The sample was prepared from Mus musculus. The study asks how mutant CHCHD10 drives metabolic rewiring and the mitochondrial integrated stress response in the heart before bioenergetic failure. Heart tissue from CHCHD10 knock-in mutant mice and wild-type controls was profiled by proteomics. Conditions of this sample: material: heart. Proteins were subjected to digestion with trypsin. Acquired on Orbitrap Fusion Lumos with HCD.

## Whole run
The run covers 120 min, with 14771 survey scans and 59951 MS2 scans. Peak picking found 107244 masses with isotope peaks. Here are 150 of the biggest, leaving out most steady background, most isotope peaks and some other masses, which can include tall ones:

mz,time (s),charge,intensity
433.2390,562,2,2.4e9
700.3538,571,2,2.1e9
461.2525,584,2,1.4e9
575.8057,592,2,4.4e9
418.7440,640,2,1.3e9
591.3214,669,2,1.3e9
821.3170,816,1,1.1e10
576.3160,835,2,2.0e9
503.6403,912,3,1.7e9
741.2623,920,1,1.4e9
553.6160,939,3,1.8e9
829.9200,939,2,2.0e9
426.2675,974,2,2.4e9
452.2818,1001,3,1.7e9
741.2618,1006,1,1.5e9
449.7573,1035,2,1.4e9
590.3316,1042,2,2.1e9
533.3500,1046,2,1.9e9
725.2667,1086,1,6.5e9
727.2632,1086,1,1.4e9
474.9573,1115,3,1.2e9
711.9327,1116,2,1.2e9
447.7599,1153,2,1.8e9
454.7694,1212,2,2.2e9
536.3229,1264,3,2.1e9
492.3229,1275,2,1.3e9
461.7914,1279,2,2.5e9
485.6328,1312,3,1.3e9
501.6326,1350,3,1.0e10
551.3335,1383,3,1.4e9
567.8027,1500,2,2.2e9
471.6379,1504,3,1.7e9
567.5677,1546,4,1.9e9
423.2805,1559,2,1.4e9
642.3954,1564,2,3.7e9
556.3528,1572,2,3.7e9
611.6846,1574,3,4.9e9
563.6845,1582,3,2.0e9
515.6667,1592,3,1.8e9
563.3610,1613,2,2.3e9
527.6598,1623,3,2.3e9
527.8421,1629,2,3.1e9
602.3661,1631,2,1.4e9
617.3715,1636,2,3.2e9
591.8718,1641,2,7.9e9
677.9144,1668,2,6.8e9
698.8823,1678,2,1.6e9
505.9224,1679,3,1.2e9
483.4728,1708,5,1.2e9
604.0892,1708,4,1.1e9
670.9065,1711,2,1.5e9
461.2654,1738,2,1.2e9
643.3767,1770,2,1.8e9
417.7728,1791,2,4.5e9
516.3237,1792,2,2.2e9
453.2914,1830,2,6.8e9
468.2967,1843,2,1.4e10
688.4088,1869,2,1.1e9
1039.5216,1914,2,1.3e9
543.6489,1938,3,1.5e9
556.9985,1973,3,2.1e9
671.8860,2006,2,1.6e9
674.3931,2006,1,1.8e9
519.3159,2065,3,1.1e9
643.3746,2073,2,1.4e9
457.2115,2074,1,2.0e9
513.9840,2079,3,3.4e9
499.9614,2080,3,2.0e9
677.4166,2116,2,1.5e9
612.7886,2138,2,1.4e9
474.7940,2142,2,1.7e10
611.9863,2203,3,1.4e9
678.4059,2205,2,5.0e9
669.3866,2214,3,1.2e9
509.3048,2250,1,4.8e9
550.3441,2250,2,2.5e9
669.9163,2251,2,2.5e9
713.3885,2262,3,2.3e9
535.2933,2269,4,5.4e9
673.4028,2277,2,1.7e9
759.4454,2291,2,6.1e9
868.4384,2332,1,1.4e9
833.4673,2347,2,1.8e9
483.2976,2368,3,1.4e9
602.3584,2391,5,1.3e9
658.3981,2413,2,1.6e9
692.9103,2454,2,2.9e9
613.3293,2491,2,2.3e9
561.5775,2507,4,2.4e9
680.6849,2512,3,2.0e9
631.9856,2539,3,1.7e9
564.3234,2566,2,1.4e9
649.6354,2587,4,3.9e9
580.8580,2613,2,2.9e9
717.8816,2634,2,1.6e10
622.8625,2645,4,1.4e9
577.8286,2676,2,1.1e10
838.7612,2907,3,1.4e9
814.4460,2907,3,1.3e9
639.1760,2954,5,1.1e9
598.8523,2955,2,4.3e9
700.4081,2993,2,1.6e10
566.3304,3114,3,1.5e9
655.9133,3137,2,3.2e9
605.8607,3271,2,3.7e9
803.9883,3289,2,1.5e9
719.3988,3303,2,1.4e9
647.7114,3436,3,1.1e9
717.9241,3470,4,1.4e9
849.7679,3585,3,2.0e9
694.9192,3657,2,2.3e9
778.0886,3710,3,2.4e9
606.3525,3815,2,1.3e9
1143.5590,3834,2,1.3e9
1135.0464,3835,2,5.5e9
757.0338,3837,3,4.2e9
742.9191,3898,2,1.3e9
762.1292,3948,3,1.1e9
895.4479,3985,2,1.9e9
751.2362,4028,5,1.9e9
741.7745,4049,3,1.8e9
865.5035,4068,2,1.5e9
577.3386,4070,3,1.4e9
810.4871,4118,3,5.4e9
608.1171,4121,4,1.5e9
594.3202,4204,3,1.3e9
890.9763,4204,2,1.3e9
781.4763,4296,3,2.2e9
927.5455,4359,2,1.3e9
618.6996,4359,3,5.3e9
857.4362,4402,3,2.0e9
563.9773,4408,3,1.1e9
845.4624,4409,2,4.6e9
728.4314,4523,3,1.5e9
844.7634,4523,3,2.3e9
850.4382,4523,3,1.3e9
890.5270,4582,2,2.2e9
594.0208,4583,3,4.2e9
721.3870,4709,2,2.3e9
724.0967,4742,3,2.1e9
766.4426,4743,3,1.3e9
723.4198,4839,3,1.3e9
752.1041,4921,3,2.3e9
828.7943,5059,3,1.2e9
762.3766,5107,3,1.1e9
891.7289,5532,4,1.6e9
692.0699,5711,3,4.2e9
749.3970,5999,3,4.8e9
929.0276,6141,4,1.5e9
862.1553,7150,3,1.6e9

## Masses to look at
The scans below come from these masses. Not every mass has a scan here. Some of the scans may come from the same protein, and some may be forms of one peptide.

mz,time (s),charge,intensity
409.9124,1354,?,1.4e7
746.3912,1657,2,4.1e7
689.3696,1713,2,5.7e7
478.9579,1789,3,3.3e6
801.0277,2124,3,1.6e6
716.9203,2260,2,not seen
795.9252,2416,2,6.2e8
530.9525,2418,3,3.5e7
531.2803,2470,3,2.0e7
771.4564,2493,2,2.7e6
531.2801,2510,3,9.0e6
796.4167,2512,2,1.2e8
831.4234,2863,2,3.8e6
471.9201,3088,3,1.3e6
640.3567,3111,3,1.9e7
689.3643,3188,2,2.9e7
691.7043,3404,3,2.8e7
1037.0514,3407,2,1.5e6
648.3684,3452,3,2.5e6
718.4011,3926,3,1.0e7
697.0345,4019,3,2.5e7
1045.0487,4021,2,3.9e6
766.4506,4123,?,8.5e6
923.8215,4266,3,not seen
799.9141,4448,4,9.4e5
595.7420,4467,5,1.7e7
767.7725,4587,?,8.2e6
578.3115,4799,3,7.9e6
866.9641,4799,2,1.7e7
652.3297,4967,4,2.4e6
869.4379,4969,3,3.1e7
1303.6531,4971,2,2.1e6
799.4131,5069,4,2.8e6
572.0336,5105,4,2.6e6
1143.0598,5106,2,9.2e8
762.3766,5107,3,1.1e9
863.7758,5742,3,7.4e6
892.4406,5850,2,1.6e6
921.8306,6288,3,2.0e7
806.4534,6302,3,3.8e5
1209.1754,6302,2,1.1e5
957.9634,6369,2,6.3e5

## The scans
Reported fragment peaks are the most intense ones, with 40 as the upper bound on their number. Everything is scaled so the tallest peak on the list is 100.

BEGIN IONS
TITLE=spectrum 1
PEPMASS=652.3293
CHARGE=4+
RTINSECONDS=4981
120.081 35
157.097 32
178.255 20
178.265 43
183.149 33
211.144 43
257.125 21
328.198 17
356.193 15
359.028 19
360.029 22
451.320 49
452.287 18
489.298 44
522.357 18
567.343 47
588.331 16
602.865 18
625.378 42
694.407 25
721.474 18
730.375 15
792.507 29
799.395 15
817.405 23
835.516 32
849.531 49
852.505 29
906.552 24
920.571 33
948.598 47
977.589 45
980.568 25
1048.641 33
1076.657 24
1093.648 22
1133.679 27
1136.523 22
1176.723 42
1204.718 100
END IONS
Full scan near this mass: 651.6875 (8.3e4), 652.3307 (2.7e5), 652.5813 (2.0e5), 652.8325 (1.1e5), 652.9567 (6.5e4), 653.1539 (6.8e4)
Peak labels:
y1 +K(tmtpro) 451.320
y2 +A 522.357
y4 +GN(deam) 694.407
b3 +(tmtpro)-YFD 730.375
b4 +S 817.405
b7 +FGD 1136.523
b4-H2O 799.395
F immonium 120.081
Matches:
- (tmtpro)-YFDSFGDLSSASAIM(ox)GN(deam)AK(tmtpro)	85%
- another sequence or form	15%
From: Hemoglobin subunit beta-1 (Hbb-b1, P02088) (or a close relative)

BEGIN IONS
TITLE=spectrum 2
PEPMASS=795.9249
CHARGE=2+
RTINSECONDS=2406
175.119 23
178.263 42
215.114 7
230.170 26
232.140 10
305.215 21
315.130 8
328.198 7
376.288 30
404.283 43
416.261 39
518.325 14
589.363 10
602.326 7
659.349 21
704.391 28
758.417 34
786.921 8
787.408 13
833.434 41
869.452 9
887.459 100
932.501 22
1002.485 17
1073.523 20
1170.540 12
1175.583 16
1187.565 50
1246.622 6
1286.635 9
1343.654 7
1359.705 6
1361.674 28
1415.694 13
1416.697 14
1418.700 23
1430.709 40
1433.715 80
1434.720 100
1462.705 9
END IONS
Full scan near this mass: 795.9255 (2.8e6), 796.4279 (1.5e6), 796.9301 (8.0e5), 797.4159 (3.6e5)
Peak labels:
y1 +R 175.119
y2 +G 232.140
y4 +AL 416.261
y6 +GE 602.326
y7 +G 659.349
y8 +V 758.417
y9 +E 887.459
y10 +D 1002.485
y11 +A 1073.523
y12 +N 1187.565
b1 +(tmtpro)-V 404.283
b2 +N 518.325
b3 +A 589.363
b4 +D 704.391
b5 +E 833.434
b6 +V 932.501
b9 +GGE 1175.583
b10 +A 1246.622
b11 +L 1359.705
y2-NH3 215.114
y3-NH3 328.198
y9-H2O 869.452
y12-NH3 1170.540
a1 376.288
p-H2O^2 786.921
p-NH3^2 787.408
internal-GGEA 315.130
cleaved tag 305.215
Matches:
- (tmtpro)-VNADEVGGEALGR	99%
From: a variant or close relative of Hemoglobin subunit beta-1 (Hbb-b1, P02088)

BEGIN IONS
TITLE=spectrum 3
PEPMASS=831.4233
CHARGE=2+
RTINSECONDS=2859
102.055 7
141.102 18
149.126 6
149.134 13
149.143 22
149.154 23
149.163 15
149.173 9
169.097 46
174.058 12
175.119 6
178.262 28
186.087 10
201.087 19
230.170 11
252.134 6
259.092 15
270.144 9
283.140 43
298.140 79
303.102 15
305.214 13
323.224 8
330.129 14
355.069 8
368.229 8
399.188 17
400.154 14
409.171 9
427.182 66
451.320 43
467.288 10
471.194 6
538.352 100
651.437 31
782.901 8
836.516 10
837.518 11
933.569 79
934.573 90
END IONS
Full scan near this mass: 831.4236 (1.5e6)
Peak labels:
y1 +K(tmtpro) 451.320
y2 +S 538.352
y3 +I 651.437
y5 +GQ 836.516
y6 +P 933.569
y6^2 467.288
b1 +(ac)-M 174.058
b2 +E 303.102
b3 +P 400.154
b4 +A 471.194
internal-PGQ 283.140
internal-EPA 298.140
internal-AEE 330.129
internal-EPAE 427.182
E immonium 102.055
cleaved tag 305.214
y6 iso1 934.573
Matches:
- (ac)-MEPAEEPGQISK(tmtpro)	99%
From: Protein phosphatase 1 regulatory subunit 3A (Ppp1r3a, Q99MR9)

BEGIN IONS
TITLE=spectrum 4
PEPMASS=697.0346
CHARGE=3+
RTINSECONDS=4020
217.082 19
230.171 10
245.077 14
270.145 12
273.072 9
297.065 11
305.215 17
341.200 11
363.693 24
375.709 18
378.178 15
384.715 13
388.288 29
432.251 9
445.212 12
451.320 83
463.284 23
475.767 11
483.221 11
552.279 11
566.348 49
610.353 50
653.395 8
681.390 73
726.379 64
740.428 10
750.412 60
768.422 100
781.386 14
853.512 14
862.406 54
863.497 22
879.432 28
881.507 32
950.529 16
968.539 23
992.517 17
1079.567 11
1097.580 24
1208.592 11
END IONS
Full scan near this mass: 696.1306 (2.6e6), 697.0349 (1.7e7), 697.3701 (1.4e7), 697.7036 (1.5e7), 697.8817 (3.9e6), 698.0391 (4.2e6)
Peak labels:
y1 +K(tmtpro) 451.320
y2 +D 566.348
y3 +C(cam) 726.379
y3^2 363.693
y4 +H(ox) 879.432
y5 +L 992.517
y7 +SE 1208.592
b2 +(tmtpro)-GT 463.284
b3 +F 610.353
b4 +A 681.390
b5 +S 768.422
b6 +L 881.507
b7 +S 968.539
b8 +E 1097.580
y4-NH3 862.406
y6-H2O^2 552.279
b5-H2O 750.412
b6-H2O 863.497
b7-H2O 950.529
b8-H2O 1079.567
a4 653.395
a5 740.428
a6 853.512
internal-SE 217.082
internal-SELH(ox) 483.221
cleaved tag 305.215
Matches:
- (tmtpro)-GTFASLSELH(ox)C(cam)DK(tmtpro)	90%
From: Hemoglobin subunit beta-1 (Hbb-b1, P02088) (or a close relative)

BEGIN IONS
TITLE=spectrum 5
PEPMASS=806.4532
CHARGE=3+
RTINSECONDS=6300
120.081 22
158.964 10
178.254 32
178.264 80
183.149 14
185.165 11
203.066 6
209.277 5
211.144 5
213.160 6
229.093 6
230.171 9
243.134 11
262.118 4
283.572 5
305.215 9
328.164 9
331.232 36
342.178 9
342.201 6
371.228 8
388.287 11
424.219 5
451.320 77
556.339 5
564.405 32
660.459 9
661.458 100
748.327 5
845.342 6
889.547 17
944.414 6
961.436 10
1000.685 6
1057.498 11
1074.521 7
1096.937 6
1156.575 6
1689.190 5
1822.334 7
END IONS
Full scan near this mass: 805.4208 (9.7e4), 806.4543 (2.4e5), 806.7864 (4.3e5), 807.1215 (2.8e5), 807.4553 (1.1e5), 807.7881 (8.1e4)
Peak labels:
y1 +K(tmtpro) 451.320
y2 +L 564.405
y3 +P 661.458
y3^2 331.232
y6 +GGN 889.547
b2 +SD 203.066
b7 748.327
b9 +NV 961.436
b10 +L 1074.521
b8-NH3 845.342
b9-NH3 944.414
b10-NH3 1057.498
internal-PL-CO 183.149
internal-VL-CO 185.165
internal-PL 211.144
internal-VL 213.160
internal-NN 229.093
internal-IE 243.134
internal-FN 262.118
internal-NNV 328.164
internal-LNN 342.178
internal-VIE 342.201
F immonium 120.081
cleaved tag 305.215
Matches:
- SDFNGLNNVLVIELGGNPLK(tmtpro)	90%
From: Decorin (Dcn, P28654)

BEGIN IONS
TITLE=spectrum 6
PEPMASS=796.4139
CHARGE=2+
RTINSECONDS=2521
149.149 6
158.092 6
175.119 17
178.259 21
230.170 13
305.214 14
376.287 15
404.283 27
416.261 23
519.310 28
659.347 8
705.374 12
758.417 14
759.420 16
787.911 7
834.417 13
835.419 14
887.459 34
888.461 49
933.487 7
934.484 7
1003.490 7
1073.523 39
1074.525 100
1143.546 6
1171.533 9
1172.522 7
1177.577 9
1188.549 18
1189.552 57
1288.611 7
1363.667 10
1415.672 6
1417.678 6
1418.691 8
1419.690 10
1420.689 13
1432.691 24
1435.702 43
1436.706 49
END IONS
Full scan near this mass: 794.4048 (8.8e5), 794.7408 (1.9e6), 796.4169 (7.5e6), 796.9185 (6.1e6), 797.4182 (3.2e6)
Relative to scan 2, the neutral mass is about 0.98 Da heavier. The peaks in common include scan 2's b1, y1, y4, y7, y8, y9 and y11. Moved by the same mass: that scan's b2 to 519.310, b4 to 705.374, b5 to 834.417, b6 to 933.487, y12 to 1188.549.
Peak labels:
y1 +R 175.119
y4 +ALG 416.261
y7 +GGE 659.347
y8 +V 758.417
y9 +E 887.459
y11 +AD 1073.523
y12 +N(deam) 1188.549
b1 +(tmtpro)-V 404.283
b2 +N(deam) 519.310
b4 +AD 705.374
b5 +E 834.417
b6 +V 933.487
y1-NH3 158.092
y12-NH3 1171.533
a1 376.287
cleaved tag 305.214
b6 iso1 934.484
Matches:
- (tmtpro)-VN(deam)ADEVGGEALGR	99%
From: a variant or close relative of Hemoglobin subunit beta-1 (Hbb-b1, P02088)

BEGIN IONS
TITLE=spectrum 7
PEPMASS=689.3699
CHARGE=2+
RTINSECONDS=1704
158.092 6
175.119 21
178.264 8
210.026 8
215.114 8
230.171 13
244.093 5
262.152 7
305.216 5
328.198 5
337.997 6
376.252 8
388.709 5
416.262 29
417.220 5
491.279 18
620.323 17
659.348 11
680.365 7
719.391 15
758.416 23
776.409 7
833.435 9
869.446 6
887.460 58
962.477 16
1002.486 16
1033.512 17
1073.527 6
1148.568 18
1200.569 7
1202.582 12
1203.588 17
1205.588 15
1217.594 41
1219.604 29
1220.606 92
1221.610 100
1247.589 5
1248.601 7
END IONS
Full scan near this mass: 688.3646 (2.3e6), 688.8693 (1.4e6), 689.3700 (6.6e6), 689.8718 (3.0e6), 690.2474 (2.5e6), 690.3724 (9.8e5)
Against scan 2, this peptide measures about 213.11 Da lighter. Recurring here: scan 2's y1, y4, y7, y8, y9 and y10. Moved by the same mass: scan 2's b3 to 376.252 (b1 here), b4 to 491.279 (b2 here), b5 to 620.323 (b3 here), b6 to 719.391 (b4 here), b9 to 962.477 (b7 here).
Peak labels:
y1 +R 175.119
y4 +ALG 416.262
y7 +GGE 659.348
y8 +V 758.416
y9 +E 887.460
y10 +D 1002.486
b1 +(tmtpro)-A 376.252
b2 +D 491.279
b3 +E 620.323
b4 +V 719.391
b5 +G 776.409
b6 +G 833.435
b7 +E 962.477
b8 +A 1033.512
y1-NH3 158.092
y2-NH3 215.114
y3-NH3 328.198
y9-H2O 869.446
p-H2O^2 680.365
internal-GGE 244.093
cleaved tag 305.216
Matches:
- (tmtpro)-ADEVGGEALGR	99%
From: a variant or close relative of Hemoglobin subunit beta-1 (Hbb-b1, P02088)

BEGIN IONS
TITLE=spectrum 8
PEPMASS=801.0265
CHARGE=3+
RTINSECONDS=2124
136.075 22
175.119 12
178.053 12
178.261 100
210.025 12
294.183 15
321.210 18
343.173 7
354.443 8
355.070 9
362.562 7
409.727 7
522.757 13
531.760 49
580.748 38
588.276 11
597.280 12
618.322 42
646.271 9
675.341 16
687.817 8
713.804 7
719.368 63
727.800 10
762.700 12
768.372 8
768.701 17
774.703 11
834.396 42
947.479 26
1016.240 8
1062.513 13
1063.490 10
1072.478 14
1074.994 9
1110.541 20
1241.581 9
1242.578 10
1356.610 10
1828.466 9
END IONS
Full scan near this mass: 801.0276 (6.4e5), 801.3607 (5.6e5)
Peak labels:
y1 +R 175.119
y6 618.322
y7 +T 719.368
y8 +D 834.396
y9 +L 947.479
y10 +Y 1110.541
y11 +M 1241.581
y12 +D 1356.610
b3^2 +(tmtpro)-RGS(ph) 343.173
b8^2 580.748
b9^2 +M 646.271
b10^2 +Y 727.800
b3-H3PO4^2 294.183
b6-H3PO4^2 409.727
b8-H3PO4 1062.513
b8-H3PO4^2 531.760
b9-H3PO4^2 597.280
p-H3PO4^3 768.372
Y immonium 136.075
p-H3PO4^3 iso1 768.701
y11 iso1 1242.578
Matches:
- (tmtpro)-RGS(ph)GSSEDMYLDTPTSASR	95%
From: Protein phosphatase 1 regulatory subunit 3A (Ppp1r3a, Q99MR9)

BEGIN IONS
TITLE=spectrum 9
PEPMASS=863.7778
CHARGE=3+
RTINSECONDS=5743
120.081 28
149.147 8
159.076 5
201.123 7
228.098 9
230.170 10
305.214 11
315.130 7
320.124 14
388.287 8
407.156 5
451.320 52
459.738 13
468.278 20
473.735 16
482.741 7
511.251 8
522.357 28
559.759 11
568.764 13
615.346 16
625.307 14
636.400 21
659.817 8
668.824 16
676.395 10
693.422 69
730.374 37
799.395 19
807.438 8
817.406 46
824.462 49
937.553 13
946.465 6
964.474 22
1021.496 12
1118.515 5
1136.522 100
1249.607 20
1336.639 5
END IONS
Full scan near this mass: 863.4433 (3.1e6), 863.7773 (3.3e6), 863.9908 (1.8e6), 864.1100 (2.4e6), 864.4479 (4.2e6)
Against scan 1, the neutral mass is about 16.98 Da lighter. Shared peaks include scan 1's b3, b4, b7, y1 and y2.
Peak labels:
y1 +K(tmtpro) 451.320
y2 +A 522.357
y3 +N 636.400
y4 +G 693.422
y5 +M 824.462
y6 +I 937.553
b1 +(tmtpro)-Y 468.278
b2 +F 615.346
b3 +D 730.374
b4 +S 817.406
b5 +F 964.474
b6 +G 1021.496
b7 +D 1136.522
b8 +L 1249.607
b9 +S 1336.639
y4-NH3 676.395
y5-NH3 807.438
b4-H2O 799.395
b5-H2O 946.465
b7-H2O 1118.515
internal-SA 159.076
internal-LS 201.123
internal-FGD 320.124
internal-DSFG 407.156
F immonium 120.081
cleaved tag 305.214
Matches:
- (tmtpro)-YFDSFGDLSSASAIMGNAK(tmtpro)	99%
From: Hemoglobin subunit beta-1 (Hbb-b1, P02088) (or a close relative)

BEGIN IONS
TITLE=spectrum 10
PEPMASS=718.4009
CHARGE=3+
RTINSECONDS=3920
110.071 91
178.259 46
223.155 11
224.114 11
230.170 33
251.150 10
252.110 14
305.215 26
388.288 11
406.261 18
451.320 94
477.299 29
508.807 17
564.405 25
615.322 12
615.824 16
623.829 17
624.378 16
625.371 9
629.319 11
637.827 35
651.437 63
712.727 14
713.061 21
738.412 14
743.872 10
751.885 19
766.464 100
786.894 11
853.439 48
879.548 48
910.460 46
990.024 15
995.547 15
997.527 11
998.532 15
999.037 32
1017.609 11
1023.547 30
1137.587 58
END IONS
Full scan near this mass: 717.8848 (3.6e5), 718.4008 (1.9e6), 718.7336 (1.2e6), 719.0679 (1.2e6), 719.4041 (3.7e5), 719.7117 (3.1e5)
Peak labels:
y1 +K(tmtpro) 451.320
y2 +L 564.405
y3 +S 651.437
y4 +D 766.464
y5 +L 879.548
y6^2 +H 508.807
b1 +(tmtpro)-T 406.261
b2 +A 477.299
b4 +FN 738.412
b5 +D 853.439
b6 +G 910.460
b7 +L 1023.547
b8 +N 1137.587
b9^2 +H 637.827
b11^2 +LD 751.885
b9-NH3^2 629.319
a7 995.547
p-NH3^3 712.727
internal-HL-CO 223.155
internal-NH-CO 224.114
internal-HL 251.150
internal-NH 252.110
H immonium 110.071
cleaved tag 305.215
p-NH3^3 iso1 713.061
Matches:
- (tmtpro)-TAFNDGLNHLDSLK(tmtpro)	99%
From: Hemoglobin subunit beta-1 (Hbb-b1, P02088) (or a close relative)

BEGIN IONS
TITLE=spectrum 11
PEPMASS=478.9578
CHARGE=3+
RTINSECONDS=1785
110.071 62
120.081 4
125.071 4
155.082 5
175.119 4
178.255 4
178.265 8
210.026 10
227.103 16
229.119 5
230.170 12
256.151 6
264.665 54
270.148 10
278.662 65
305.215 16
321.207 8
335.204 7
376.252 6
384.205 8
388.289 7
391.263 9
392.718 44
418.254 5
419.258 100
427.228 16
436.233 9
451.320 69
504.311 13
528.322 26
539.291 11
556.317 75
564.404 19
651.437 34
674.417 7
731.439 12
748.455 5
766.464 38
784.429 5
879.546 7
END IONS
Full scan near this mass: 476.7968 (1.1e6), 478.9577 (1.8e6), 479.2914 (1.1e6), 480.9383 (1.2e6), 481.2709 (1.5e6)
Compared with scan 10, this peptide measures about 718.33 Da lighter. Shared peaks include that scan's y1, y2, y3, y4 and y5. Shifted by that mass, divided by the ion's charge: that scan's b8 to 419.258 (b1 here), b9^2 to 278.662 (b2^2 here), b11^2 to 392.718 (b4^2 here).
Peak labels:
y1 +K(tmtpro) 451.320
y2 +L 564.404
y3 +S 651.437
y4 +D 766.464
y5 +L 879.546
b1 +(tmtpro)-N 419.258
b2 +H 556.317
b2^2 278.662
b3^2 +L 335.204
b4 +D 784.429
b4^2 392.718
b5^2 +S 436.233
y4-H2O 748.455
b2-NH3 539.291
b2-NH3^2 270.148
b4-NH3^2 384.205
b5-H2O^2 427.228
a1 391.263
a2 528.322
internal-LD 229.119
H immonium 110.071
cleaved tag 305.215
Matches:
- (tmtpro)-NHLDSLK(tmtpro)	99%
From: Hemoglobin subunit beta-1 (Hbb-b1, P02088) (or a close relative)

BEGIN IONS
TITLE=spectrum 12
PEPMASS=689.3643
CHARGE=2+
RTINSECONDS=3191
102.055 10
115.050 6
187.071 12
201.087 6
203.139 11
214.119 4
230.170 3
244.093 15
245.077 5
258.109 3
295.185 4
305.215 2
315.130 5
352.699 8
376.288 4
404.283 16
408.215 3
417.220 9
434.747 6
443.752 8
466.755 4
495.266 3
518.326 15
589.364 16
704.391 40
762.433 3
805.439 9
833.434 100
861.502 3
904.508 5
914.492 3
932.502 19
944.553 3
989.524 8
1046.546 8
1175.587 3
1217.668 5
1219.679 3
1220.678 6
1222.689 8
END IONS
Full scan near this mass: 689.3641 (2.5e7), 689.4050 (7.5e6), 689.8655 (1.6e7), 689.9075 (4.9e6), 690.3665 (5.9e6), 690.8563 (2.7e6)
Against scan 2, this peptide measures about 213.12 Da lighter. Shared peaks include that scan's b1, b2, b3, b4, b5, b6 and b9. Moved by the same mass: scan 2's y4 to 203.139 (y2 here).
Peak labels:
y2 +AL 203.139
b1 +(tmtpro)-V 404.283
b2 +N 518.326
b3 +A 589.364
b4 +D 704.391
b5 +E 833.434
b6 +V 932.502
b7 +G 989.524
b8 +G 1046.546
b9 +E 1175.587
b6-H2O 914.492
a1 376.288
a5 805.439
a6 904.508
internal-GG 115.050
internal-AD 187.071
internal-EA 201.087
internal-VGG 214.119
internal-GGE 244.093
internal-DE 245.077
internal-GEA 258.109
internal-GGEA 315.130
E immonium 102.055
cleaved tag 305.215
Matches:
- (tmtpro)-VNADEVGGEAL	99%
From: a variant or close relative of Hemoglobin subunit beta-1 (Hbb-b1, P02088)

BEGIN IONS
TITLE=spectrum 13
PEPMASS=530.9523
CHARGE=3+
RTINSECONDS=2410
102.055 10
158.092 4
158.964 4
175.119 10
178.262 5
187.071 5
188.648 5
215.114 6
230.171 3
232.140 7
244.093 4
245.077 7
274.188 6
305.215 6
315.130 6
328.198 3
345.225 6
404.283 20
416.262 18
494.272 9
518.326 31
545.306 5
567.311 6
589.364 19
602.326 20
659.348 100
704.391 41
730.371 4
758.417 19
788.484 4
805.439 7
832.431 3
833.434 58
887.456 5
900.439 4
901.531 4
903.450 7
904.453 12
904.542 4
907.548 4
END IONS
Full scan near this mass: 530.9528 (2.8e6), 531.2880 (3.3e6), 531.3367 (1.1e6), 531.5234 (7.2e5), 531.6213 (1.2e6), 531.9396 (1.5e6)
The same neutral mass as scan 2, at another charge and at about the same time. Shared peaks include scan 2's b5, y1, y2, y4, y6, y7, y8 and y9.
Peak labels:
y1 +R 175.119
y2 +G 232.140
y3 +L 345.225
y4 +A 416.262
y5 +E 545.306
y6 +G 602.326
y7 +G 659.348
y8 +V 758.417
y9 +E 887.456
b1 +(tmtpro)-V 404.283
b2 +N 518.326
b3 +A 589.364
b4 +D 704.391
b5 +E 833.434
y1-NH3 158.092
y2-NH3 215.114
y3-NH3 328.198
a5 805.439
internal-AD 187.071
internal-GGE 244.093
internal-DE 245.077
internal-GGEA 315.130
E immonium 102.055
cleaved tag 305.215
Matches:
- (tmtpro)-VNADEVGGEALGR	99%
From: a variant or close relative of Hemoglobin subunit beta-1 (Hbb-b1, P02088)

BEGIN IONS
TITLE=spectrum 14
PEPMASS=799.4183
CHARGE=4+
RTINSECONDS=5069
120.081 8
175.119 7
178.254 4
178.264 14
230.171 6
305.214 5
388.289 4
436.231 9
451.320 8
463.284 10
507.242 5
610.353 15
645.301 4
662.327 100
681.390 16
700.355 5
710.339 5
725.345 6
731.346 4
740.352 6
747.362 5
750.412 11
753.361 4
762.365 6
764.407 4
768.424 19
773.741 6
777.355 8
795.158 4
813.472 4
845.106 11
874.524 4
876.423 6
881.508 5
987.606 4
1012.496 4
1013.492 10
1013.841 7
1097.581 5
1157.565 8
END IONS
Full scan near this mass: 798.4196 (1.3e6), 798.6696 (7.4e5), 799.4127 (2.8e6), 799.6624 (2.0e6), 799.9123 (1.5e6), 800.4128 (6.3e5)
Peak labels: none
Matches: unassigned

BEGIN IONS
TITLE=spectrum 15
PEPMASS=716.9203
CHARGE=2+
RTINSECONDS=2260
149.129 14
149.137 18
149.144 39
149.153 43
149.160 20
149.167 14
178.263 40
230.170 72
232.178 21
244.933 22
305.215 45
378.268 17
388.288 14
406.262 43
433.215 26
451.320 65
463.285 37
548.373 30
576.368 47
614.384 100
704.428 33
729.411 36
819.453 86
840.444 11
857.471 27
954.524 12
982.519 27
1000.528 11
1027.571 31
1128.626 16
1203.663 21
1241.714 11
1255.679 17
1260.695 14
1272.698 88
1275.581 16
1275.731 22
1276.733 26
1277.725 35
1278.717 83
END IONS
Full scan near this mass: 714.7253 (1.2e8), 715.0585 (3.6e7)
Peak labels:
y1 +K(tmtpro) 451.320
y2 +Y 614.384
y3 +D 729.411
y4 +Q 857.471
y6 +GI 1027.571
b1 +(tmtpro)-T 406.262
b2 +G 463.285
b3 +I 576.368
b4 +Q 704.428
b5 +D 819.453
b6 +Y 982.519
y4-NH3 840.444
a1 378.268
a3 548.373
a6 954.524
cleaved tag 305.215
Matches:
- (tmtpro)-TGIQDYK(tmtpro)	99%
From: Protein phosphatase 1 regulatory subunit 3A (Ppp1r3a, Q99MR9)

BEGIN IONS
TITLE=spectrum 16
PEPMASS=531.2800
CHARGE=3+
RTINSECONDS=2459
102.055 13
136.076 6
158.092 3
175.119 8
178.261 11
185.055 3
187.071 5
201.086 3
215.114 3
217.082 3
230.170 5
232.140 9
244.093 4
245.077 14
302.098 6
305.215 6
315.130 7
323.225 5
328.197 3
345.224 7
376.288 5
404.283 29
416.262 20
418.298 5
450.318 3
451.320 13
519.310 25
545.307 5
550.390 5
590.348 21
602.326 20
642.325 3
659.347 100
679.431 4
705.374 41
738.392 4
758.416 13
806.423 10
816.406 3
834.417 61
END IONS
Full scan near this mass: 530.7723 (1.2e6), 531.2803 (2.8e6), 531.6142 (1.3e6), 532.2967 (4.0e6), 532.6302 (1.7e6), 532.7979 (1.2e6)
Same neutral mass as scan 6, at another charge. Recurring here: scan 6's b1, b2, b4, b5, y1, y4, y7 and y8.
Peak labels:
y1 +R 175.119
y2 +G 232.140
y3 +L 345.224
y4 +A 416.262
y5 +E 545.307
y6 +G 602.326
y7 +G 659.347
y8 +V 758.416
b1 +(tmtpro)-V 404.283
b2 +N(deam) 519.310
b3 +A 590.348
b4 +D 705.374
b5 +E 834.417
y1-NH3 158.092
y2-NH3 215.114
y3-NH3 328.197
y7-NH3 642.325
b5-H2O 816.406
a1 376.288
a5 806.423
internal-N(deam)A 187.071
internal-EA 201.086
internal-DE-CO 217.082
internal-GGE 244.093
internal-DE 245.077
internal-N(deam)AD 302.098
internal-GGEA 315.130
E immonium 102.055
cleaved tag 305.215
Matches:
- (tmtpro)-VN(deam)ADEVGGEALGR	99%
From: a variant or close relative of Hemoglobin subunit beta-1 (Hbb-b1, P02088)

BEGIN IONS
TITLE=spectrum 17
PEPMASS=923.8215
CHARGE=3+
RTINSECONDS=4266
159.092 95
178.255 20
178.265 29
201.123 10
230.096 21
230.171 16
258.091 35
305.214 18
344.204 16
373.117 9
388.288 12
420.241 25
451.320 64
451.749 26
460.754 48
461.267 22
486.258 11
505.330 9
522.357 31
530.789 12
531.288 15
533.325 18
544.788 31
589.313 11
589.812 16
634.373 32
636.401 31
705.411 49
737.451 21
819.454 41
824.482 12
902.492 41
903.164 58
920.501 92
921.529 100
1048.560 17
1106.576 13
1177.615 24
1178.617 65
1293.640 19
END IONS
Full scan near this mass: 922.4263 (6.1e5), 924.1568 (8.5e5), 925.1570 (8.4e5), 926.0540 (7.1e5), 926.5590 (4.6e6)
Peak labels:
y1 +K(tmtpro) 451.320
y2 +A 522.357
y3 +N 636.401
y4 +T 737.451
y5 +S 824.482
y6 +P 921.529
y6^2 461.267
y8 +PC(cam) 1178.617
y8^2 589.812
y9 +D 1293.640
b1 +(tmtpro)-D 420.241
b2 +I 533.325
b3 +T 634.373
b4 +A 705.411
b5 +N 819.454
b6 +T 920.501
b7 +W 1106.576
b8 +A 1177.615
b6-H2O 902.492
a2 505.330
internal-VT 201.123
internal-PC(cam)-CO 230.096
internal-PC(cam) 258.091
internal-DPC(cam) 373.117
W immonium 159.092
cleaved tag 305.214
Matches:
- (tmtpro)-DITANTWAVTVDPC(cam)PSTNAK(tmtpro)	99%
From: Protein phosphatase 1 regulatory subunit 3A (Ppp1r3a, Q99MR9)

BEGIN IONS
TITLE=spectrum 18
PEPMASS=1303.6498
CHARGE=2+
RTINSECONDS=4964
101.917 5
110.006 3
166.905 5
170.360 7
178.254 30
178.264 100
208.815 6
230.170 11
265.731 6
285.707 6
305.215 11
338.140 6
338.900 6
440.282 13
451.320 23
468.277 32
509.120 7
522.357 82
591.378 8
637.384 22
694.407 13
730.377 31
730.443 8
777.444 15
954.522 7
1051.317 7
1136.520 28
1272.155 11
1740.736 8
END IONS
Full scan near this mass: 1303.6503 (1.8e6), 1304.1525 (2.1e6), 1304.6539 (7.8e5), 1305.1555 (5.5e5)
The same neutral mass as scan 1, in a different charge state and at about the same time. The peaks in common include that scan's b3, b7, y1, y2 and y4.
Peak labels:
y1 +K(tmtpro) 451.320
y2 +A 522.357
y3 +N(deam) 637.384
y4 +G 694.407
y6 +IM(ox) 954.522
b1 +(tmtpro)-Y 468.277
b3 +FD 730.377
b7 1136.520
y5-CH4SO 777.444
a1 440.282
cleaved tag 305.215
Matches:
- (tmtpro)-YFDSFGDLSSASAIM(ox)GN(deam)AK(tmtpro)	90%
From: Hemoglobin subunit beta-1 (Hbb-b1, P02088) (or a close relative)

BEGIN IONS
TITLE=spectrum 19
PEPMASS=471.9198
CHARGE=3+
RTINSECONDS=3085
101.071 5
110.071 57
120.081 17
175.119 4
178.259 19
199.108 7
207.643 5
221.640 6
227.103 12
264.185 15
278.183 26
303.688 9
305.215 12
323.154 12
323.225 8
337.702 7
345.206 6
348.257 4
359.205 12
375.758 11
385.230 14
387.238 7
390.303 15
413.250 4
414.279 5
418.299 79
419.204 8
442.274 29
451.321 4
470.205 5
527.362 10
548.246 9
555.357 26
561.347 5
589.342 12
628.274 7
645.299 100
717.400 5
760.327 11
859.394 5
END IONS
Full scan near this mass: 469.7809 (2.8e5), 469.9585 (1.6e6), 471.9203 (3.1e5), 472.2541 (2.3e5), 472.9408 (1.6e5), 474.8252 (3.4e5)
Peak labels:
y1 +R 175.119
y3 +N(-nh3)F 419.204
y4 +E 548.246
y5 +P 645.299
y5^2 323.154
y6 +D 760.327
y7 +V 859.394
b1 +(tmtpro)-L 418.299
b2 +H 555.357
b2^2 278.183
b4^2 +VD 385.230
y5-NH3 628.274
a1 390.303
a2 527.362
internal-PE-CO 199.108
internal-PE 227.103
H immonium 110.071
F immonium 120.081
cleaved tag 305.215
Matches:
- (tmtpro)-LHVDPEN(-nh3)FR	70%
- another sequence or form	30%
From: Hemoglobin subunit beta-1 (Hbb-b1, P02088) (or a close relative), if the peptide is right

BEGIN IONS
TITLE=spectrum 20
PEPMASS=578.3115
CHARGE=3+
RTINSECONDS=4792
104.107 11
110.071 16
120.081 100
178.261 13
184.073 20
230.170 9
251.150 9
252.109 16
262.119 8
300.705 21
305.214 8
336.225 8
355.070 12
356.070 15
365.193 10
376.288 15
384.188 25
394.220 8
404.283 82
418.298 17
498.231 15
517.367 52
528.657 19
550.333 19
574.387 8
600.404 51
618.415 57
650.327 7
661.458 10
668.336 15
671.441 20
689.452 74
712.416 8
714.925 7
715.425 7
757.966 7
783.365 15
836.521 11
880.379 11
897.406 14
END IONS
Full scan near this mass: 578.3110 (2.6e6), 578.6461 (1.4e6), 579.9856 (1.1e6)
Peak labels:
y3 +HLD 384.188
y4 +N 498.231
y6 +GL 668.336
y7 +D 783.365
y8 +N 897.406
b1 +(tmtpro)-V 404.283
b2 +I 517.367
b3 +T 618.415
b4 +A 689.452
b5 +F 836.521
y6-H2O 650.327
y8-NH3 880.379
b3-H2O 600.404
b4-H2O 671.441
a1 376.288
a4 661.458
internal-HL 251.150
internal-NH 252.109
internal-FN 262.119
internal-LNH 365.193
H immonium 110.071
F immonium 120.081
cleaved tag 305.214
Matches:
- (tmtpro)-VITAFNDGLNHLD	99%
From: Hemoglobin subunit beta-1 (Hbb-b1, P02088) (or a close relative)

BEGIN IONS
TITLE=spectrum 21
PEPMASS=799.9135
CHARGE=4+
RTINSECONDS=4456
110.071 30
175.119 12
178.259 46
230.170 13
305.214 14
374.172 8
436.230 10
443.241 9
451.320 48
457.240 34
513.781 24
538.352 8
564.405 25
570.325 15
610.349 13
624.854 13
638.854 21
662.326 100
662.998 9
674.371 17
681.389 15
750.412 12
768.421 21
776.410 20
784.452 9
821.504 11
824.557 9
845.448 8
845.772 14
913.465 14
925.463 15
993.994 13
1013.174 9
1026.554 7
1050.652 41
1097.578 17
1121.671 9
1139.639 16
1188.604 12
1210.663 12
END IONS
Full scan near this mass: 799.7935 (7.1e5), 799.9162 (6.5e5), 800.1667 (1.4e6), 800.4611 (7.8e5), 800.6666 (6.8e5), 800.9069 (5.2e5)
Peak labels:
y1 +R 175.119
y3 +NF 436.230
y5 +PE 662.326
y11^2 845.448
y12^2 +C(cam) 925.463
y13^2 +H 993.994
y13^3 662.998
b3 +(tmtpro)-GTF 610.349
b4 +A 681.389
b5 +S 768.421
b8 +LSE 1097.578
b9 +L 1210.663
b10^2 +H 674.371
b17^3 845.772
b5-H2O 750.412
H immonium 110.071
cleaved tag 305.214
Matches:
- (tmtpro)-GTFASLSELHC(cam)DK(tmtpro)LH(ox)VDPENFR	35%
- another sequence or form	65%
From: Hemoglobin subunit beta-1 (Hbb-b1, P02088) (or a close relative), if the peptide is right

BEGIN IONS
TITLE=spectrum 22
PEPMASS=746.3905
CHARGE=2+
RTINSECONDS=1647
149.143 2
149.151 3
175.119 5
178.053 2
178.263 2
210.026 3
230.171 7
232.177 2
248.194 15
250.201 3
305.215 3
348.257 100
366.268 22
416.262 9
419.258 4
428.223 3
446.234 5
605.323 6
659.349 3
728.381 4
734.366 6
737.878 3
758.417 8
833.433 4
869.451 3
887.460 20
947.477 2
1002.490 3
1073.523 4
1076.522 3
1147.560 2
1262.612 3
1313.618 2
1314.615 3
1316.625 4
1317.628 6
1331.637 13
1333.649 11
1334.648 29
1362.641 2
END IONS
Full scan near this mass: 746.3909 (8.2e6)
Relative to scan 13, the neutral mass is about 99.07 Da lighter. Recurring here: that scan's y1, y4, y7, y8 and y9. Moved by the same mass: that scan's b2 to 419.258 (b1 here), b4 to 605.323 (b3 here), b5 to 734.366 (b4 here).
Peak labels:
y1 +R 175.119
y4 +ALG 416.262
y7 +GGE 659.349
y8 +V 758.417
y9 +E 887.460
y10 +D 1002.490
y11 +A 1073.523
b1 +(tmtpro)-N 419.258
b3 +AD 605.323
b4 +E 734.366
b5 +V 833.433
b7 +GG 947.477
b8 +E 1076.522
b9 +A 1147.560
y9-H2O 869.451
p-NH3^2 737.878
cleaved tag 305.215
Matches:
- (tmtpro)-NADEVGGEALGR	99%
From: a variant or close relative of Hemoglobin subunit beta-1 (Hbb-b1, P02088)

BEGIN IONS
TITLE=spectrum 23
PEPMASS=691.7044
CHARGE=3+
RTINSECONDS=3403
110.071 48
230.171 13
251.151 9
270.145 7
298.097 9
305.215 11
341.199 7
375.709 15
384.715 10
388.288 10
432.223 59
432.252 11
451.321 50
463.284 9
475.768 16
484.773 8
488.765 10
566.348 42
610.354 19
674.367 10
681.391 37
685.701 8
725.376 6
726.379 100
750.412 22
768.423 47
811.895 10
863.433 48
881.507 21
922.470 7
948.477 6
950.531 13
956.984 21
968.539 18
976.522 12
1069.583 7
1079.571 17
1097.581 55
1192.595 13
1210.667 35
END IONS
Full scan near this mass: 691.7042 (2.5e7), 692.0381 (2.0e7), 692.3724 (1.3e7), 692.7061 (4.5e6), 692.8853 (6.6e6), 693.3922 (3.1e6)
Relative to scan 4, this peptide measures about 15.99 Da lighter. Shared peaks include that scan's b4, b5, b6, b7, b8, y1, y2 and y3. Shifted by that mass: that scan's y4 to 863.433, y5 to 976.522, y7 to 1192.595.
Peak labels:
y1 +K(tmtpro) 451.321
y2 +D 566.348
y3 +C(cam) 726.379
y4 +H 863.433
y4^2 432.223
y5 +L 976.522
y5^2 488.765
y7 +SE 1192.595
b2 +(tmtpro)-GT 463.284
b3 +F 610.354
b4 +A 681.391
b5 +S 768.423
b6 +L 881.507
b7 +S 968.539
b8 +E 1097.581
b9 +L 1210.667
b10^2 +H 674.367
b12^2 +C(cam)D 811.895
b5-H2O 750.412
b7-H2O 950.531
b8-H2O 1079.571
a8 1069.583
p-H2O^3 685.701
internal-LH 251.151
internal-HC(cam) 298.097
H immonium 110.071
cleaved tag 305.215
Matches:
- (tmtpro)-GTFASLSELHC(cam)DK(tmtpro)	99%
From: Hemoglobin subunit beta-1 (Hbb-b1, P02088) (or a close relative)

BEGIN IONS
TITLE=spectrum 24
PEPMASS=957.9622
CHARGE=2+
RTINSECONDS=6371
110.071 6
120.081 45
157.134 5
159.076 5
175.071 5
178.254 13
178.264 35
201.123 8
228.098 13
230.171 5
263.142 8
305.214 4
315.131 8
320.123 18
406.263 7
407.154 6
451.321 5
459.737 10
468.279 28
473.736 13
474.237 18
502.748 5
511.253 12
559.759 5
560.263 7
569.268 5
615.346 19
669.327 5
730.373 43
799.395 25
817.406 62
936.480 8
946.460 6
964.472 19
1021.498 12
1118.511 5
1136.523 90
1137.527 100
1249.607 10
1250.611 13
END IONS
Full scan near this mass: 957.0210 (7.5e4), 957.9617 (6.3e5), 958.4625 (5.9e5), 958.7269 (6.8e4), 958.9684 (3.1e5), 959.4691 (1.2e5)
Against scan 9, the neutral mass is about 674.40 Da lighter. Recurring here: that scan's b1, b2, b3, b4, b5, b6, b7 and b8.
Peak labels:
y2 +IM 263.142
b1 +(tmtpro)-Y 468.279
b2 +F 615.346
b3 +D 730.373
b4 +S 817.406
b5 +F 964.472
b6 +G 1021.498
b7 +D 1136.523
b8 +L 1249.607
y5-H2O 474.237
b4-H2O 799.395
b5-H2O 946.460
b7-H2O 1118.511
a5 936.480
internal-SA 159.076
internal-SS 175.071
internal-LS 201.123
internal-FGD 320.123
internal-DSFG 407.154
F immonium 120.081
cleaved tag 305.214
b7 iso1 1137.527
b8 iso1 1250.611
Matches:
- (tmtpro)-YFDSFGDLSSASAIM	99%
From: Hemoglobin subunit beta-1 (Hbb-b1, P02088) (or a close relative)

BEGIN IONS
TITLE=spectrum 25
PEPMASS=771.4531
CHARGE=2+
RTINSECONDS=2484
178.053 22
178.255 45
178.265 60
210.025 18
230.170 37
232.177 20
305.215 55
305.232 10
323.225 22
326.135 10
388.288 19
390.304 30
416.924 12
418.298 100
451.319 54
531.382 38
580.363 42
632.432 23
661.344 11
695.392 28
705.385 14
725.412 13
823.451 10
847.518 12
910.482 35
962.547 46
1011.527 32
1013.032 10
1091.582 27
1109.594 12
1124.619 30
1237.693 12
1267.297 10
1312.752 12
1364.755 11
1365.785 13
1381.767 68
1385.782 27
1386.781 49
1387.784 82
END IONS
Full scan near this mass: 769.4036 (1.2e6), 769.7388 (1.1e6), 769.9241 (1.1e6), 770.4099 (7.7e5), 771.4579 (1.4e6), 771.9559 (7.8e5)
Peak labels:
y1 +K(tmtpro) 451.319
y2 +E 580.363
y3 +D 695.392
y4 +Q 823.451
y5 +S 910.482
y6 +T 1011.527
y7 +I 1124.619
b1 +(tmtpro)-L 418.298
b2 +I 531.382
b3 +T 632.432
b5 +SQ 847.518
b6 +D 962.547
b7 +E 1091.582
a1 390.304
cleaved tag 305.215
Matches:
- (tmtpro)-LITSQDEK(tmtpro)	99%
From: Protein phosphatase 1 regulatory subunit 3A (Ppp1r3a, Q99MR9)

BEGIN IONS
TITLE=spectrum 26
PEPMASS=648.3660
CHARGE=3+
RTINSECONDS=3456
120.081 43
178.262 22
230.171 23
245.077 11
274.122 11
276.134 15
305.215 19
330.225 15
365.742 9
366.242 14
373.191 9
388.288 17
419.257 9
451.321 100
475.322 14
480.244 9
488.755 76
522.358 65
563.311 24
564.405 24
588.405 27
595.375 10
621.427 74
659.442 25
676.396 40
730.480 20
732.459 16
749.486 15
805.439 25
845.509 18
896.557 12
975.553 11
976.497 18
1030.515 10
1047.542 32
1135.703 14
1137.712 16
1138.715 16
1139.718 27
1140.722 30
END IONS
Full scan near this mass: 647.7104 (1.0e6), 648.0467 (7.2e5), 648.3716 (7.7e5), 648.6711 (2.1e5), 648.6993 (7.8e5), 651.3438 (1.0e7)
Peak labels:
y1 +K(tmtpro) 451.321
y2 +L 564.405
y3 +G 621.427
y4 +Q 749.486
y5 +F 896.557
b1 +(tmtpro)-N 419.257
b3 +SG 563.311
b4 +I 676.396
b5 +E 805.439
b7 +NG 976.497
b8 +A 1047.542
y4-NH3 732.459
b8-NH3 1030.515
internal-FQ 276.134
F immonium 120.081
cleaved tag 305.215
Matches:
- (tmtpro)-NSGIENGAFQGLK(tmtpro)	99%
From: Decorin (Dcn, P28654)
Another precursor seems to contribute: (tmtpro)-GILAADESTGSIAK(tmtpro) (3+), giving b2 475.322, y2 522.358, b3 588.405, b4 659.442, b5 730.480, b6 845.509

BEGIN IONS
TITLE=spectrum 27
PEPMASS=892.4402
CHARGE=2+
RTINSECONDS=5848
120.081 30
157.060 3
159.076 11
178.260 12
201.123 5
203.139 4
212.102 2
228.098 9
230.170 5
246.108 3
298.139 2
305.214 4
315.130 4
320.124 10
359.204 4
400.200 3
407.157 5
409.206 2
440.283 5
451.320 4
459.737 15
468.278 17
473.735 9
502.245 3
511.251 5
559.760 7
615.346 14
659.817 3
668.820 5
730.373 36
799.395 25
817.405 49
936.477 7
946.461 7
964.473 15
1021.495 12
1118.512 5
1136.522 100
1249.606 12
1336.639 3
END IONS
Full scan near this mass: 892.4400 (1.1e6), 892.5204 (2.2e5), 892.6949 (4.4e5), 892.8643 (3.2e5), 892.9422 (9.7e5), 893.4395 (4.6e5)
Against scan 24, this peptide measures about 131.04 Da lighter. The peaks in common include scan 24's b1, b2, b3, b4, b5, b6, b7 and b8.
Peak labels:
y2 +AI 203.139
b1 +(tmtpro)-Y 468.278
b2 +F 615.346
b3 +D 730.373
b4 +S 817.405
b5 +F 964.473
b6 +G 1021.495
b7 +D 1136.522
b8 +L 1249.606
b9 +S 1336.639
b4-H2O 799.395
b5-H2O 946.461
b7-H2O 1118.512
a1 440.283
a5 936.477
internal-SA 159.076
internal-LS 201.123
internal-SSA-H2O 228.098
internal-SSA 246.108
internal-FGD 320.124
internal-DSFG 407.157
F immonium 120.081
cleaved tag 305.214
Matches:
- (tmtpro)-YFDSFGDLSSASAI	99%
From: Hemoglobin subunit beta-1 (Hbb-b1, P02088) (or a close relative)

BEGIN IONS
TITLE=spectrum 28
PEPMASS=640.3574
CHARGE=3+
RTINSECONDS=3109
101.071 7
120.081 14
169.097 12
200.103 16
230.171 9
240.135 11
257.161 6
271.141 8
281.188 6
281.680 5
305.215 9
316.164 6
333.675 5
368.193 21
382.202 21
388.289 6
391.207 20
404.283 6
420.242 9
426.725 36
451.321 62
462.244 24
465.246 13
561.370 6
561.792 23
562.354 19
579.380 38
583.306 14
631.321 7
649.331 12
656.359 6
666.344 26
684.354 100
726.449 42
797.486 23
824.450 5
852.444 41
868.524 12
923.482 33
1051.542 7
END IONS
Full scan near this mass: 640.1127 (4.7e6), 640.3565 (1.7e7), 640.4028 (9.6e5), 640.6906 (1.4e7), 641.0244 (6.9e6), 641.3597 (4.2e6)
Peak labels: none
Matches: no reliable match

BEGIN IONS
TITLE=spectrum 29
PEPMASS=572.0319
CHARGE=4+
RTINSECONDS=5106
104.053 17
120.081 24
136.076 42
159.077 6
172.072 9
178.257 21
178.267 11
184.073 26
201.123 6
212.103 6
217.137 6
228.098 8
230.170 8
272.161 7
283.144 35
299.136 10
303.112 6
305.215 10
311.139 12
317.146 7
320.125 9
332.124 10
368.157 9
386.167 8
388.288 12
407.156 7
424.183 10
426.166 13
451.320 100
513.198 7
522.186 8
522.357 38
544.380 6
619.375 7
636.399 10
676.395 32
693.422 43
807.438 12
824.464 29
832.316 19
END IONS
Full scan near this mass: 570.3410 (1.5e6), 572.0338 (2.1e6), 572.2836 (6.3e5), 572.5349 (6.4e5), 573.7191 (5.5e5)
Relative to scan 9, this peptide measures about 304.21 Da lighter. The peaks in common include scan 9's y1, y2, y3, y4 and y5. Shifted by that mass: that scan's b2 to 311.139, b3 to 426.166, b4 to 513.198, b7 to 832.316.
Peak labels:
y1 +K(tmtpro) 451.320
y2 +A 522.357
y3 +N 636.399
y4 +G 693.422
y5 +M 824.464
b2 +YF 311.139
b3 +D 426.166
b4 +S 513.198
b7 +FGD 832.316
y3-NH3 619.375
y4-NH3 676.395
y5-NH3 807.438
a2 283.144
internal-SA 159.077
internal-GN 172.072
internal-LS 201.123
internal-SAI 272.161
internal-MGN 303.112
internal-SASA 317.146
internal-FGD 320.125
internal-DSFG 407.156
M immonium 104.053
F immonium 120.081
Y immonium 136.076
cleaved tag 305.215
Matches:
- YFDSFGDLSSASAIMGNAK(tmtpro)	99%
From: Hemoglobin subunit beta-1 (Hbb-b1, P02088) (or a close relative)

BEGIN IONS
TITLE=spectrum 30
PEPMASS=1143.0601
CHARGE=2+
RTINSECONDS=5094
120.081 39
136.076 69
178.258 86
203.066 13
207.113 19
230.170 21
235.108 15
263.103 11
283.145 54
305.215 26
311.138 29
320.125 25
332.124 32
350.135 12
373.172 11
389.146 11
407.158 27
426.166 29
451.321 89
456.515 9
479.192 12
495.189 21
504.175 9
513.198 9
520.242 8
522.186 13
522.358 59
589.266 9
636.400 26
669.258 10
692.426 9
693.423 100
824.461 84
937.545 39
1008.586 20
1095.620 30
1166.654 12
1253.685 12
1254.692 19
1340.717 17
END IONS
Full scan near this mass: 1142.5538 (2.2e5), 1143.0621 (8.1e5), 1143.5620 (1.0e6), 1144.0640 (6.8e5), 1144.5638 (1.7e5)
Same neutral mass as scan 29, in a different charge state and at about the same time. Recurring here: scan 29's b2, b3, b4, y1, y2, y3, y4 and y5.
Peak labels:
y1 +K(tmtpro) 451.321
y2 +A 522.358
y3 +N 636.400
y4 +G 693.423
y5 +M 824.461
y6 +I 937.545
y7 +A 1008.586
y8 +S 1095.620
y9 +A 1166.654
y10 +S 1253.685
y11 +S 1340.717
b2 +YF 311.138
b3 +D 426.166
b4 +S 513.198
b4-H2O 495.189
a2 283.145
internal-DS 203.066
internal-SF-CO 207.113
internal-SF 235.108
internal-FD 263.103
internal-FGD 320.125
internal-FDS-H2O 332.124
internal-FDS 350.135
internal-GDLS 373.172
internal-DSFG 407.158
F immonium 120.081
Y immonium 136.076
cleaved tag 305.215
Matches:
- YFDSFGDLSSASAIMGNAK(tmtpro)	99%
From: Hemoglobin subunit beta-1 (Hbb-b1, P02088) (or a close relative)

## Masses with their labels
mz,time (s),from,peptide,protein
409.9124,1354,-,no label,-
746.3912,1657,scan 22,(tmtpro)-NADEVGGEALGR,a variant or close relative of Hbb-b1
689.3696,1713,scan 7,(tmtpro)-ADEVGGEALGR,a variant or close relative of Hbb-b1
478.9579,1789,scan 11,(tmtpro)-NHLDSLK(tmtpro),Hbb-b1 (or a close relative)
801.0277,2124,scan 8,(tmtpro)-RGS(ph)GSSEDMYLDTPTSASR,Ppp1r3a
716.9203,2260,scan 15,(tmtpro)-TGIQDYK(tmtpro),Ppp1r3a
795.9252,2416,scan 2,(tmtpro)-VNADEVGGEALGR,a variant or close relative of Hbb-b1
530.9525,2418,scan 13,(tmtpro)-VNADEVGGEALGR,a variant or close relative of Hbb-b1
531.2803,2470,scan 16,(tmtpro)-VN(deam)ADEVGGEALGR,a variant or close relative of Hbb-b1
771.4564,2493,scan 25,(tmtpro)-LITSQDEK(tmtpro),Ppp1r3a
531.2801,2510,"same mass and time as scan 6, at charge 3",(tmtpro)-VN(deam)ADEVGGEALGR,a variant or close relative of Hbb-b1
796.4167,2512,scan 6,(tmtpro)-VN(deam)ADEVGGEALGR,a variant or close relative of Hbb-b1
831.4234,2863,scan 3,(ac)-MEPAEEPGQISK(tmtpro),Ppp1r3a
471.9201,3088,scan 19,(tmtpro)-LHVDPEN(-nh3)FR (uncertain),"Hbb-b1 (or a close relative), if the peptide is right"
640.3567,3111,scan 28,no label,-
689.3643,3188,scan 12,(tmtpro)-VNADEVGGEAL,a variant or close relative of Hbb-b1
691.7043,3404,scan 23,(tmtpro)-GTFASLSELHC(cam)DK(tmtpro),Hbb-b1 (or a close relative)
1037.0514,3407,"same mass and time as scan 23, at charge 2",(tmtpro)-GTFASLSELHC(cam)DK(tmtpro),Hbb-b1 (or a close relative)
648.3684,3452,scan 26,(tmtpro)-NSGIENGAFQGLK(tmtpro),Dcn
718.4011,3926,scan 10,(tmtpro)-TAFNDGLNHLDSLK(tmtpro),Hbb-b1 (or a close relative)
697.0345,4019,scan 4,(tmtpro)-GTFASLSELH(ox)C(cam)DK(tmtpro),Hbb-b1 (or a close relative)
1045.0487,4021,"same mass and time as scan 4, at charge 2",(tmtpro)-GTFASLSELH(ox)C(cam)DK(tmtpro),Hbb-b1 (or a close relative)
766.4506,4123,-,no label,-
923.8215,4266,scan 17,(tmtpro)-DITANTWAVTVDPC(cam)PSTNAK(tmtpro),Ppp1r3a
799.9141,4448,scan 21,(tmtpro)-GTFASLSELHC(cam)DK(tmtpro)LH(ox)VDPENFR (only a guess),"Hbb-b1 (or a close relative), if the peptide is right"
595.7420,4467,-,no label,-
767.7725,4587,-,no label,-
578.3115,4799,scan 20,(tmtpro)-VITAFNDGLNHLD,Hbb-b1 (or a close relative)
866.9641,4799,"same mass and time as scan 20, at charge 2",(tmtpro)-VITAFNDGLNHLD,Hbb-b1 (or a close relative)
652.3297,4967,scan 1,(tmtpro)-YFDSFGDLSSASAIM(ox)GN(deam)AK(tmtpro),Hbb-b1 (or a close relative)
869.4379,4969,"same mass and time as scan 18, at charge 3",(tmtpro)-YFDSFGDLSSASAIM(ox)GN(deam)AK(tmtpro),Hbb-b1 (or a close relative)
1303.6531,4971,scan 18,(tmtpro)-YFDSFGDLSSASAIM(ox)GN(deam)AK(tmtpro),Hbb-b1 (or a close relative)
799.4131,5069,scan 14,no label,-
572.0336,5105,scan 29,YFDSFGDLSSASAIMGNAK(tmtpro),Hbb-b1 (or a close relative)
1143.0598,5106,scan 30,YFDSFGDLSSASAIMGNAK(tmtpro),Hbb-b1 (or a close relative)
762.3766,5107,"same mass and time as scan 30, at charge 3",YFDSFGDLSSASAIMGNAK(tmtpro),Hbb-b1 (or a close relative)
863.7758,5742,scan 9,(tmtpro)-YFDSFGDLSSASAIMGNAK(tmtpro),Hbb-b1 (or a close relative)
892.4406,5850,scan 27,(tmtpro)-YFDSFGDLSSASAI,Hbb-b1 (or a close relative)
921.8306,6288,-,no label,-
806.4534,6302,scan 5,SDFNGLNNVLVIELGGNPLK(tmtpro),Dcn
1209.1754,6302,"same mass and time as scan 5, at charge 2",SDFNGLNNVLVIELGGNPLK(tmtpro),Dcn
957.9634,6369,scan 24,(tmtpro)-YFDSFGDLSSASAIM,Hbb-b1 (or a close relative)

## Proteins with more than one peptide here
- Scans 1, 2, 4, 6, 7, 9, 10, 11, 12, 13, 16, 18, 20, 22, 23, 24, 27, 29 and 30: 11 peptides of Hemoglobin subunit beta-1 (Hbb-b1, P02088) or of its close relatives. Scans 19 and 21 may belong here too.
- Scans 3, 8, 15, 17 and 25: 5 peptides of Protein phosphatase 1 regulatory subunit 3A (Ppp1r3a, Q99MR9). These scans cover residues 1-12, 46-64, 329-336, 470-476 and 554-573 of its 1089 residues.
- Scans 5 and 26: 2 peptides of Decorin (Dcn, P28654). These scans cover residues 163-195 of its 354 residues.